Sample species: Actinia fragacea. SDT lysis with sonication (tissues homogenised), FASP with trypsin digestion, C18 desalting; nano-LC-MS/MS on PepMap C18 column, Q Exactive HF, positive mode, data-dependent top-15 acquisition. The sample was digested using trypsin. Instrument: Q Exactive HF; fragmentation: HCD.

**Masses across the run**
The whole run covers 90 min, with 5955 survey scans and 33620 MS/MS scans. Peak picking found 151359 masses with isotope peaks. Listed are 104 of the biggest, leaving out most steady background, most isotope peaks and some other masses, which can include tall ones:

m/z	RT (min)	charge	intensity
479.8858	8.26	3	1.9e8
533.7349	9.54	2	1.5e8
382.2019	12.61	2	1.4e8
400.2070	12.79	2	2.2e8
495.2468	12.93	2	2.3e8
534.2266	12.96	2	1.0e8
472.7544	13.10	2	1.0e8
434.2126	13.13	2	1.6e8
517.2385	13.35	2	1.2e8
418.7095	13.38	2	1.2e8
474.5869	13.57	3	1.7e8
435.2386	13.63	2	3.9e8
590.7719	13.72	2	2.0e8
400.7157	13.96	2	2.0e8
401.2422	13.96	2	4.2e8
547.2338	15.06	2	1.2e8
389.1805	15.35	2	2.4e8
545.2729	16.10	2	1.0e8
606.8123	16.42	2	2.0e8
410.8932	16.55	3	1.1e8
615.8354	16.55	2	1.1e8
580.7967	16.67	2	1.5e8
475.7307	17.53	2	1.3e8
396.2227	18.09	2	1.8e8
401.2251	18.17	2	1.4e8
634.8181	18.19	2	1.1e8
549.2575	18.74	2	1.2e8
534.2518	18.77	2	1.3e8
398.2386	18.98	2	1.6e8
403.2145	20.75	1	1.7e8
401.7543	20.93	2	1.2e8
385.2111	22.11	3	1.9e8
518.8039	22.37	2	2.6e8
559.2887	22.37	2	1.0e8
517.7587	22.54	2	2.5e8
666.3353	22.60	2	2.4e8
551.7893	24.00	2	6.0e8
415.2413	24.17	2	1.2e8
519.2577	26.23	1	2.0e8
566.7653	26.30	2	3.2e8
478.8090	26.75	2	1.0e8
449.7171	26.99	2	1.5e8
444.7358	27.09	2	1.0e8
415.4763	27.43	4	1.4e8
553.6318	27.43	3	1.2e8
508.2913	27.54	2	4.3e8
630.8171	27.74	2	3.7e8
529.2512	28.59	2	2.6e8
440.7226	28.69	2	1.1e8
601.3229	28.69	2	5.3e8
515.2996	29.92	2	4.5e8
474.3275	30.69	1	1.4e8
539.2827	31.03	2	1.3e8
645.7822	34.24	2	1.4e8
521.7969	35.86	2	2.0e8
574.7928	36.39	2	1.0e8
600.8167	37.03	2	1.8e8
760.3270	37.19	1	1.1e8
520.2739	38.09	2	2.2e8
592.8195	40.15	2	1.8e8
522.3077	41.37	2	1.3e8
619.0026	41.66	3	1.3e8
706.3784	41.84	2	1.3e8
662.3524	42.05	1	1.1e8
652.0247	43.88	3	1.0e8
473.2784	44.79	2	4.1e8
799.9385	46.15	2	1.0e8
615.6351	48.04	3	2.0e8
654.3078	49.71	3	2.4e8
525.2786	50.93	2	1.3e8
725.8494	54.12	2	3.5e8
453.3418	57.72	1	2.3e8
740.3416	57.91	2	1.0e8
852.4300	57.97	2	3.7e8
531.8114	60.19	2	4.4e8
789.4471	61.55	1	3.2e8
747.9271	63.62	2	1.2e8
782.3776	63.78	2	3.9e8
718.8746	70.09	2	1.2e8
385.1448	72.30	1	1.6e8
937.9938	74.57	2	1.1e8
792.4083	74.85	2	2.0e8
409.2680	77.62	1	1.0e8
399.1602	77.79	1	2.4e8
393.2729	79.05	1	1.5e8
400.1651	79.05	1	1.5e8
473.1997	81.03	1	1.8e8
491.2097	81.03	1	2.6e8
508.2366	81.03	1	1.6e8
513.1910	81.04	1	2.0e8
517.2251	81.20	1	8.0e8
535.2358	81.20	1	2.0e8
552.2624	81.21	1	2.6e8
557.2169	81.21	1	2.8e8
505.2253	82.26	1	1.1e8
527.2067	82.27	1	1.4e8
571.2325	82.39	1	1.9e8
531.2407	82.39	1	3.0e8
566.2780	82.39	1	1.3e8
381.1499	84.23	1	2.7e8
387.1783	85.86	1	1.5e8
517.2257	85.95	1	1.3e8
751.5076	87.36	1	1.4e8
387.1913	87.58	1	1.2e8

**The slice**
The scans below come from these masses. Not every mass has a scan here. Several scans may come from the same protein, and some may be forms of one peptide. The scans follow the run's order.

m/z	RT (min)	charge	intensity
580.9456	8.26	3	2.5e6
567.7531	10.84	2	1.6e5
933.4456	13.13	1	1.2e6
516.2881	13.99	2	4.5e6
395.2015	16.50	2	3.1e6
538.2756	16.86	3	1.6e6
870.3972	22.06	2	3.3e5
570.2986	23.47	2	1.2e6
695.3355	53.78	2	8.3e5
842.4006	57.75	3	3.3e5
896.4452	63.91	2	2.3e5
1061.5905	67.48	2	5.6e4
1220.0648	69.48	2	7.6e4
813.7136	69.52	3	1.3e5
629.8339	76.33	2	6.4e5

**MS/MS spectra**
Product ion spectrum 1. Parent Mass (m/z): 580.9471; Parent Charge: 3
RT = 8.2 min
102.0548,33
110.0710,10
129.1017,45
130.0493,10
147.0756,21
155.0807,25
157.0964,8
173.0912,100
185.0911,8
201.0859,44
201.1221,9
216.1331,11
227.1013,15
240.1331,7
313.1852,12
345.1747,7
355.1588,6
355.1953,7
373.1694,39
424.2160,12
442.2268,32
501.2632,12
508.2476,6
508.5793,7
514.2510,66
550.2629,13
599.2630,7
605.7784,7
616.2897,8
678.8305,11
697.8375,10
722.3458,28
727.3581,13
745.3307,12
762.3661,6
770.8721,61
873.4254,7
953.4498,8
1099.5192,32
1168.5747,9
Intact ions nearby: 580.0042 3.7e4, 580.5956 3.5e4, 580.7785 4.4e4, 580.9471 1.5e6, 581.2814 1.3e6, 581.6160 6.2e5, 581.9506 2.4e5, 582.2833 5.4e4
Peptide candidates:
1. ISSPPYSFEREWSR (very weak)
2. Q[Deamidated]AITDMLTM[Oxidation]C[Carbamidomethyl]KAAAAK (very weak)
Fragment assignments, assuming the first:
- 102.0548: imm(E)
- 201.1221: b2+
- 678.8305: y10++
- 727.3581: y11++
- 770.8721: y12++

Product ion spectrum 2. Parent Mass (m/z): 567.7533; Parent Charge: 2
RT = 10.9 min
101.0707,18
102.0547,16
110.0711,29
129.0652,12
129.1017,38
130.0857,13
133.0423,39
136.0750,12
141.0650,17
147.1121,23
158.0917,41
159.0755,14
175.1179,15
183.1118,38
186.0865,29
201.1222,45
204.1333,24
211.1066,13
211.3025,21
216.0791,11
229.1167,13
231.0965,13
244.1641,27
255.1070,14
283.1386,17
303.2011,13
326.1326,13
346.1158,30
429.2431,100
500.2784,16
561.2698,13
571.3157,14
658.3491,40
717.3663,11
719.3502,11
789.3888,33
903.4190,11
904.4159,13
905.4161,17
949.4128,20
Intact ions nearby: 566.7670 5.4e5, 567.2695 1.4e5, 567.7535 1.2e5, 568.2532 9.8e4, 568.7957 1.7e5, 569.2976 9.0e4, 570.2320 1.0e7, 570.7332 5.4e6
Peptide candidates:
1. NAC[Carbamidomethyl]MSAAPGQK (very strong)
Protein: Talin-2-like (LOC116304195, A0A6P8IU60, Actinia tenebrosa)
Fragment assignments:
- 101.0707: imm(Q)
- 129.1017: y1-H2O+
- 130.0857: y1-NH3+
- 133.0423: imm(C(cam))
- 147.1121: y1+
- 158.0917: a2+
- 186.0865: b2+
- 283.1386: int PGQ
- 346.1158: b3+
- 429.2431: y4+
- 500.2784: y5+
- 571.3157: y6+
- 658.3491: y7+
- 789.3888: y8+
- 949.4128: y9+

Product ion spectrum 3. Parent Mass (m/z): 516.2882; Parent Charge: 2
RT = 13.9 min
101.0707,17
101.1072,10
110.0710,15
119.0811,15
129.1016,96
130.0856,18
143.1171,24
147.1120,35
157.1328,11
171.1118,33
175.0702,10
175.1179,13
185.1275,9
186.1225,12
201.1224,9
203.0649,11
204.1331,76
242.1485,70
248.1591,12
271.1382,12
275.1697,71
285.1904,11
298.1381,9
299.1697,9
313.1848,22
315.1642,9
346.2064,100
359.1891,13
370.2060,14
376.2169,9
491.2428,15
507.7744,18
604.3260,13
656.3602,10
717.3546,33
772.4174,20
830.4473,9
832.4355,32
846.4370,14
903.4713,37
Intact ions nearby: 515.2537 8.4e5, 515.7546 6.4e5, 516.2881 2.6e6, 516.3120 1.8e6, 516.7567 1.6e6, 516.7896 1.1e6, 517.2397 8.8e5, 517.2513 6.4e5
Peptide candidates:
1. KADLLDQTK (very strong)
Protein: Talin-2-like (LOC116304195, A0A6P8IU60, Actinia tenebrosa)
Fragment assignments:
- 101.0707: imm(Q)
- 101.1072: a1+
- 129.1016: y1-H2O+
- 130.0856: y1-NH3+
- 147.1120: y1+
- 248.1591: y2+
- 298.1381: b3-NH3+
- 315.1642: b3+
- 359.1891: y3-NH3+
- 376.2169: y3+
- 491.2428: y4+
- 507.7744: parent-NH3++
- 604.3260: y5+
- 656.3602: b6+
- 832.4355: y7+
- 903.4713: y8+

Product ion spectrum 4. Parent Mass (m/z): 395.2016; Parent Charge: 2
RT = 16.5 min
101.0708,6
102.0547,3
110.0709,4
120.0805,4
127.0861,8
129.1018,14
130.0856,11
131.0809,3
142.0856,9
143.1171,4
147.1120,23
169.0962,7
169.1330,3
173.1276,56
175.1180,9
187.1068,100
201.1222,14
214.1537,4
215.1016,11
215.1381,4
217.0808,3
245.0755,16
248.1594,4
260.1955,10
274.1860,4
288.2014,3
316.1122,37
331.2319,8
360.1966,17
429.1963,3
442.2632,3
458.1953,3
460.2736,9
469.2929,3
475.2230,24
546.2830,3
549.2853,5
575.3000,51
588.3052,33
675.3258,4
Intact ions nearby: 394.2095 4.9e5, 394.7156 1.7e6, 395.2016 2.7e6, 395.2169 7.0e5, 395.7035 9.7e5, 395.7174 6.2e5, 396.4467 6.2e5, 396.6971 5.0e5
Peptide candidates:
1. DVDEAIK (strong)
Protein: Talin-2-like (LOC116304195, A0A6P8IU60, Actinia tenebrosa)
Fragment assignments:
- 102.0547: imm(E)
- 129.1018: y1-H2O+
- 130.0856: y1-NH3+
- 147.1120: y1+
- 187.1068: a2+
- 215.1016: b2+
- 217.0808: int DE-CO
- 245.0755: int DE
- 260.1955: y2+
- 316.1122: int DEA
- 331.2319: y3+
- 429.1963: int DEAI
- 442.2632: y4-H2O+
- 460.2736: y4+
- 575.3000: y5+

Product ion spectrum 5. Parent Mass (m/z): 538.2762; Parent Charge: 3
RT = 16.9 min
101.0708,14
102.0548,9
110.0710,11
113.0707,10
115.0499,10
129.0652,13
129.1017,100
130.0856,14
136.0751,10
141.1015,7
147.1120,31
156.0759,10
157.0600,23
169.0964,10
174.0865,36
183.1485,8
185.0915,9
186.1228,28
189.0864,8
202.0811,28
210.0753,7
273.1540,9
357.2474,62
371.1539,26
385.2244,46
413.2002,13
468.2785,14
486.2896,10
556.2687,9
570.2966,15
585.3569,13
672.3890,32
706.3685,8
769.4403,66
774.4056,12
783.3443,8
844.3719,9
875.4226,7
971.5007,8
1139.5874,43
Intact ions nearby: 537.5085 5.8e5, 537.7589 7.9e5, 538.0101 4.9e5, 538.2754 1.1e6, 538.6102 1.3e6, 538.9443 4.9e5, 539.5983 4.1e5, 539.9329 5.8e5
Peptide candidates:
1. NSSGKPASDPSVEPLK (very strong)
Protein: Talin-2-like (LOC116304195, A0A6P8IU60, Actinia tenebrosa)
Fragment assignments:
- 102.0548: imm(E)
- 129.1017: y1-H2O+
- 130.0856: y1-NH3+
- 141.1015: int PA-CO
- 147.1120: y1+
- 169.0964: int PA
- 174.0865: a2+
- 185.0915: int PS
- 186.1228: int GK
- 202.0811: b2+
- 273.1540: int SGK
- 357.2474: y3+
- 371.1539: int PASD
- 385.2244: y7++
- 413.2002: int PSVE
- 468.2785: y4-H2O+
- 486.2896: y4+
- 570.2966: y11++
- 585.3569: y5+
- 672.3890: y6+
- 706.3685: y14++
- 769.4403: y7+
- 844.3719: b9+
- 971.5007: y9+
- 1139.5874: y11+

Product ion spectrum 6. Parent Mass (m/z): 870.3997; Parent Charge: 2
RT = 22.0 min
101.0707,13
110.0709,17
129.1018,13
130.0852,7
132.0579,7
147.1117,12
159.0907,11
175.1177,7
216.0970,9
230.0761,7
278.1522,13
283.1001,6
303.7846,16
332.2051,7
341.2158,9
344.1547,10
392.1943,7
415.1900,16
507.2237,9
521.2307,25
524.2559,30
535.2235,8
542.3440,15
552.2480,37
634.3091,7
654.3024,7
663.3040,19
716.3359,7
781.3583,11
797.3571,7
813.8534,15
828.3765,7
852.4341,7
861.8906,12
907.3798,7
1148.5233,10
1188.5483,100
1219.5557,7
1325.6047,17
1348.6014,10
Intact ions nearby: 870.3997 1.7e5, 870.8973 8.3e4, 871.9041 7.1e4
Peptide candidates:
1. NTQAHPAIDEAAENMK (very strong)
Protein: Talin-2-like (LOC116304195, A0A6P8IU60, Actinia tenebrosa)
Fragment assignments:
- 101.0707: imm(Q)
- 110.0709: imm(H)
- 129.1018: y1-H2O+
- 130.0852: y1-NH3+
- 147.1117: y1+
- 216.0970: b2+
- 278.1522: y2+
- 344.1547: b3+
- 392.1943: y3+
- 415.1900: b4+
- 521.2307: y4+
- 524.2559: a5+
- 535.2235: b5-NH3+
- 552.2480: b5+
- 654.3024: y12-H2O++
- 663.3040: y6+
- 797.3571: b15++
- 861.8906: parent-NH3++
- 907.3798: y8+
- 1148.5233: b11+
- 1188.5483: y11+
- 1219.5557: b12+
- 1325.6047: y12+
- 1348.6014: b13+

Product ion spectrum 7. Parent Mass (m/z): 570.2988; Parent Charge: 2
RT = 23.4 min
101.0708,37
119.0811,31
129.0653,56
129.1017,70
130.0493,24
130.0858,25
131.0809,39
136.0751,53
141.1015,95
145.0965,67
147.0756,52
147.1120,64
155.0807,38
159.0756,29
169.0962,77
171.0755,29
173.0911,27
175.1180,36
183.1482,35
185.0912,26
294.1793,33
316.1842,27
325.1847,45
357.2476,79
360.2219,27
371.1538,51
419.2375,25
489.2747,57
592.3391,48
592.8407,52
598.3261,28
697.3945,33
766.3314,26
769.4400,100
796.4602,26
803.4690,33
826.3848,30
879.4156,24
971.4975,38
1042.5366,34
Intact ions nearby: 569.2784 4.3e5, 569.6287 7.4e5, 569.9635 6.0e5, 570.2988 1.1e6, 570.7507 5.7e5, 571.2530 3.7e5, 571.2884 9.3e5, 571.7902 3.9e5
Against scan 5, the neutral mass is about 473.22 Da lighter. The peaks in common include scan 5's y1+, y3+, y7+ and y9+. Moved by the same mass: that scan's b9+ to 371.1538 (b4+ here).
Peptide candidates:
1. PASDPSVEPLK (very strong)
Protein: Talin-2-like (LOC116304195, A0A6P8IU60, Actinia tenebrosa)
Fragment assignments:
- 129.1017: y1-H2O+
- 130.0858: y1-NH3+
- 141.1015: a2+
- 147.1120: y1+
- 169.0962: b2+
- 357.2476: y3+
- 371.1538: b4+
- 769.4400: y7+
- 971.4975: y9+
- 1042.5366: y10+

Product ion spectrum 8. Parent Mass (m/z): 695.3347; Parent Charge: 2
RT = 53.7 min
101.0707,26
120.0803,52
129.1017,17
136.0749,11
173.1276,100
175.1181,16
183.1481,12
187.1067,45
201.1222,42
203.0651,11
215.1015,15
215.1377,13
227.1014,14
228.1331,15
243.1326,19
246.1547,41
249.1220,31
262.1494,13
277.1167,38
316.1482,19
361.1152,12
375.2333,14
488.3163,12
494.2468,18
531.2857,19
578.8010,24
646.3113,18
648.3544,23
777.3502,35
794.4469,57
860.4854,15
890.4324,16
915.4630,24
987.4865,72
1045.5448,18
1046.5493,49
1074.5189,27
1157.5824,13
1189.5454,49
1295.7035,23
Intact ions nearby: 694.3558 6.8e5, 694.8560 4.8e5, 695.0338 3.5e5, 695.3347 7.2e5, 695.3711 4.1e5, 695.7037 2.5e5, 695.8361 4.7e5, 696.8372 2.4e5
Peptide candidates:
1. SIDSPLMDAVDAR (very strong)
Protein: Talin-2-like (LOC116304195, A0A6P8IU60, Actinia tenebrosa)
Fragment assignments:
- 173.1276: a2+
- 175.1181: y1+
- 187.1067: int VD-CO
- 201.1222: b2+
- 203.0651: int DS
- 215.1015: int VD
- 246.1547: y2+
- 316.1482: b3+
- 494.2468: y9++
- 531.2857: y5+
- 646.3113: y6+
- 777.3502: y7+
- 890.4324: y8+
- 987.4865: y9+
- 1074.5189: y10+
- 1189.5454: y11+

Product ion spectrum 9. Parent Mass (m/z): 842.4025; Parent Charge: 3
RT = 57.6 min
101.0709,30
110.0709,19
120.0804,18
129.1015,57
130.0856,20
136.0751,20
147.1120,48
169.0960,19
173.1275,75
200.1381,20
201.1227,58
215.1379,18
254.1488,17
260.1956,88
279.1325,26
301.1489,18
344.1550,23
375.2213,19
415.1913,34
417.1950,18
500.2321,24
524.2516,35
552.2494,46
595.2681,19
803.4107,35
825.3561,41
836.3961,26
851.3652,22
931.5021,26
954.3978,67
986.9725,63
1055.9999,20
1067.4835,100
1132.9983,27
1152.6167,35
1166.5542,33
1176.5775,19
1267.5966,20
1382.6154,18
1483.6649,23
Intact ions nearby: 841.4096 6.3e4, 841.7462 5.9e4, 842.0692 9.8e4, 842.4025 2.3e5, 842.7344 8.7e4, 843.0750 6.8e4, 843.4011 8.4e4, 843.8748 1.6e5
Peptide candidates:
1. NTQAHPAIDEAAENMKDAIEDLK at M+1 (strong)
Protein: Talin-2-like (LOC116304195, A0A6P8IU60, Actinia tenebrosa)
Fragment assignments:
- 101.0709: imm(Q)
- 110.0709: imm(H)
- 129.1015: y1-H2O+
- 130.0856: y1-NH3+
- 147.1120: y1+
- 260.1956: y2+
- 301.1489: int TQA
- 344.1550: b3+
- 375.2213: y3+
- 415.1913: b4+
- 524.2516: a5+
- 552.2494: b5+
- 803.4107: y7+
- 836.3961: parent-NH3+++
- 931.5021: y8+
- 986.9725: y18++
- 1132.9983: b21++
- 1176.5775: y10+

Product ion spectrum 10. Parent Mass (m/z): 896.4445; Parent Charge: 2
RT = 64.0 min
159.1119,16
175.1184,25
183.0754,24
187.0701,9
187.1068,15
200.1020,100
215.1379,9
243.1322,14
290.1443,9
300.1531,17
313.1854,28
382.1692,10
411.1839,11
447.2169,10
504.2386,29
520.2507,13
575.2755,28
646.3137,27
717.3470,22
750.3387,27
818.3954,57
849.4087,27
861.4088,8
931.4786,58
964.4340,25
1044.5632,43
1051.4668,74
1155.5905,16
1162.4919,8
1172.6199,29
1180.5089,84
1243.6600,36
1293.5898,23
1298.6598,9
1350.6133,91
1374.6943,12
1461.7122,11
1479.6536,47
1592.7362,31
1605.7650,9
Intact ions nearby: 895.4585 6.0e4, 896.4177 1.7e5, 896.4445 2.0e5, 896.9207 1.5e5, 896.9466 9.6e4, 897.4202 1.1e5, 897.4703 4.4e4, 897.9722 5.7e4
Peptide candidates:
1. SVGSSMAQLLTAAAGGNEK (very strong)
Protein: Talin-2-like (LOC116304195, A0A6P8IU60, Actinia tenebrosa)
Fragment assignments:
- 159.1119: a2+
- 187.1068: b2+
- 200.1020: int AAG
- 313.1854: int AQL
- 447.2169: y4+
- 504.2386: y5+
- 575.2755: y6+
- 646.3137: y7+
- 717.3470: y8+
- 818.3954: y9+
- 861.4088: b9+
- 931.4786: y10+
- 1044.5632: y11+
- 1155.5905: y12-NH3+
- 1172.6199: y12+
- 1243.6600: y13+
- 1374.6943: y14+

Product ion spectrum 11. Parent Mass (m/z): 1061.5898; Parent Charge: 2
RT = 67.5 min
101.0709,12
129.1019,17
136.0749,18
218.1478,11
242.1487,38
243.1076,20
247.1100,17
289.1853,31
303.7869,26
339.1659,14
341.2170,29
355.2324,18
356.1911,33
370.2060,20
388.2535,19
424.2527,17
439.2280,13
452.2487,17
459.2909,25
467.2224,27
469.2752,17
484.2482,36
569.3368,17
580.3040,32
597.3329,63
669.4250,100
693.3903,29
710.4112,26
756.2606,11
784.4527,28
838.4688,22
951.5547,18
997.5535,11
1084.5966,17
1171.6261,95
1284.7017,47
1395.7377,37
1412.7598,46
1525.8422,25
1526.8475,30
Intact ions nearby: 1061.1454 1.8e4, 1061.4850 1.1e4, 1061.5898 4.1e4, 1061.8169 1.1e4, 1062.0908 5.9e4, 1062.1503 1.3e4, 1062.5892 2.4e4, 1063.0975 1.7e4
Peptide candidates:
1. LQQNLIQISSNVDPLAVAAK (very strong)
Protein: Talin-2-like (LOC116304195, A0A6P8IU60, Actinia tenebrosa)
Fragment assignments:
- 101.0709: imm(Q)
- 129.1019: y1-H2O+
- 218.1478: y2+
- 242.1487: b2+
- 243.1076: int QN
- 289.1853: y3+
- 341.2170: int NLI
- 355.2324: int LIQ
- 356.1911: int QNL
- 370.2060: b3+
- 388.2535: y4+
- 459.2909: y5+
- 467.2224: b4-NH3+
- 469.2752: int QNLI
- 484.2482: b4+
- 569.3368: a5+
- 580.3040: b5-NH3+
- 597.3329: b5+
- 669.4250: y7+
- 693.3903: b6-NH3+
- 710.4112: b6+
- 784.4527: y8+
- 838.4688: b7+
- 951.5547: b8+
- 997.5535: y10+
- 1084.5966: y11+
- 1171.6261: y12+
- 1284.7017: y13+
- 1395.7377: y14-NH3+
- 1412.7598: y14+
- 1525.8422: y15+
- 1526.8475: y15+ 13C

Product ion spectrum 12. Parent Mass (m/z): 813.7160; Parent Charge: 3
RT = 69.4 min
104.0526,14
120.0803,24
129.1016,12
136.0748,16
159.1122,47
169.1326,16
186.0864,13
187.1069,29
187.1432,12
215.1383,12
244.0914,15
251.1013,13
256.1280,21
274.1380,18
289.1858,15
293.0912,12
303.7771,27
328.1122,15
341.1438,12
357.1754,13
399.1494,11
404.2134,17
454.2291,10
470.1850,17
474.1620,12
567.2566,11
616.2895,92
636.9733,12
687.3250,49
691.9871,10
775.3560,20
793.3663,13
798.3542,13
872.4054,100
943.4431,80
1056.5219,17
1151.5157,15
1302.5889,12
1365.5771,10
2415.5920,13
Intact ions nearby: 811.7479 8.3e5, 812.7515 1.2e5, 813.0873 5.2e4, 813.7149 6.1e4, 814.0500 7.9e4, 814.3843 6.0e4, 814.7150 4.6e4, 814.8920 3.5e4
Peptide candidates:
1. SVSYQDLVDSGMTLAGQAPDDAAK (strong)
Protein: Talin-2-like (LOC116304195, A0A6P8IU60, Actinia tenebrosa)
Fragment assignments:
- 104.0526: imm(M)
- 129.1016: y1-H2O+
- 136.0748: imm(Y)
- 159.1122: a2+
- 186.0864: int GQ
- 187.1069: b2+
- 187.1432: int TL-CO
- 215.1383: int TL
- 244.0914: int QD
- 251.1013: int SY
- 256.1280: b3-H2O+
- 274.1380: b3+
- 289.1858: y3+
- 328.1122: int PDD
- 357.1754: int QDL
- 399.1494: int APDD
- 404.2134: y4+
- 470.1850: int PDDAA
- 616.2895: y6+
- 687.3250: y7+
- 775.3560: b7-H2O+
- 793.3663: b7+
- 798.3542: y8-NH3+
- 872.4054: y9+
- 943.4431: y10+
- 1056.5219: y11+
- 1151.5157: b11+
- 1365.5771: b13-H2O+

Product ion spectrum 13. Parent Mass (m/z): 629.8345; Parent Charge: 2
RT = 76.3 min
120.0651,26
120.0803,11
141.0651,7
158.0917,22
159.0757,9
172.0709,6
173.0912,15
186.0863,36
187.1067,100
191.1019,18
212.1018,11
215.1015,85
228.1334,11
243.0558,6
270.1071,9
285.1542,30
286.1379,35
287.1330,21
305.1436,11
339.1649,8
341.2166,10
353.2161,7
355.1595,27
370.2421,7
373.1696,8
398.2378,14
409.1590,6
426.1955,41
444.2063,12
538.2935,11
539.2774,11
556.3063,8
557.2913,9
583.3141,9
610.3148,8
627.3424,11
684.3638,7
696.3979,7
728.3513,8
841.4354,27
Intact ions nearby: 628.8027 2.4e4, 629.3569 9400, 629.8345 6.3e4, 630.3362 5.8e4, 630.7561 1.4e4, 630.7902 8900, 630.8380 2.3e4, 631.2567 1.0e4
Peptide candidates:
1. DVASALGNLINAT (very strong)
Protein: Talin-2-like (LOC116304195, A0A6P8IU60, Actinia tenebrosa)
Fragment assignments:
- 120.0651: y1+
- 141.0651: int AS-H2O
- 158.0917: int NA-CO
- 159.0757: int AS
- 172.0709: int GN
- 173.0912: y2-H2O+
- 186.0863: int NA
- 187.1067: a2+
- 191.1019: y2+
- 215.1015: b2+
- 228.1334: int NL
- 285.1542: int LGN
- 286.1379: b3+
- 287.1330: y3-H2O+
- 305.1436: y3+
- 341.2166: int NLI
- 355.1595: b4-H2O+
- 373.1696: b4+
- 398.2378: int LGNL
- 426.1955: b5-H2O+
- 444.2063: b5+
- 539.2774: b6-H2O+
- 557.2913: b6+
- 627.3424: y6-H2O+
- 684.3638: y7-H2O+
- 728.3513: b8+
- 841.4354: b9+

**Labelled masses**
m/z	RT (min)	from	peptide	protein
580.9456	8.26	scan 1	ISSPPYSFEREWSR (only a guess)	-
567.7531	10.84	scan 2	NAC[Carbamidomethyl]MSAAPGQK	Talin-2-like (A0A6P8IU60)
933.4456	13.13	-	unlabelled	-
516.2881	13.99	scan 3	KADLLDQTK	Talin-2-like (A0A6P8IU60)
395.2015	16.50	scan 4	DVDEAIK	Talin-2-like (A0A6P8IU60)
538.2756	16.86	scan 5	NSSGKPASDPSVEPLK	Talin-2-like (A0A6P8IU60)
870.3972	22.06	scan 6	NTQAHPAIDEAAENMK	Talin-2-like (A0A6P8IU60)
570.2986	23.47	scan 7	PASDPSVEPLK	Talin-2-like (A0A6P8IU60)
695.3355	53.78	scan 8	SIDSPLMDAVDAR	Talin-2-like (A0A6P8IU60)
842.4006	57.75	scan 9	NTQAHPAIDEAAENMKDAIEDLK at M+1	Talin-2-like (A0A6P8IU60)
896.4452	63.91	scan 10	SVGSSMAQLLTAAAGGNEK	Talin-2-like (A0A6P8IU60)
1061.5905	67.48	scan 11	LQQNLIQISSNVDPLAVAAK	Talin-2-like (A0A6P8IU60)
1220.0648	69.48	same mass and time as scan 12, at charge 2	SVSYQDLVDSGMTLAGQAPDDAAK	Talin-2-like (A0A6P8IU60)
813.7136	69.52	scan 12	SVSYQDLVDSGMTLAGQAPDDAAK	Talin-2-like (A0A6P8IU60)
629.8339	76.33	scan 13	DVASALGNLINAT	Talin-2-like (A0A6P8IU60)

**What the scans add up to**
- Scans 2, 3, 4, 5, 6, 7, 8, 9, 10, 11, 12 and 13: 12 peptides of Talin-2-like (LOC116304195, A0A6P8IU60, Actinia tenebrosa). These scans cover residues 1118-1136, 1229-1235, 1296-1319, 1372-1382, 1723-1742, 1779-1787, 1809-1831, 1857-1869, 2114-2126 and 2128-2143 of its 2562 residues.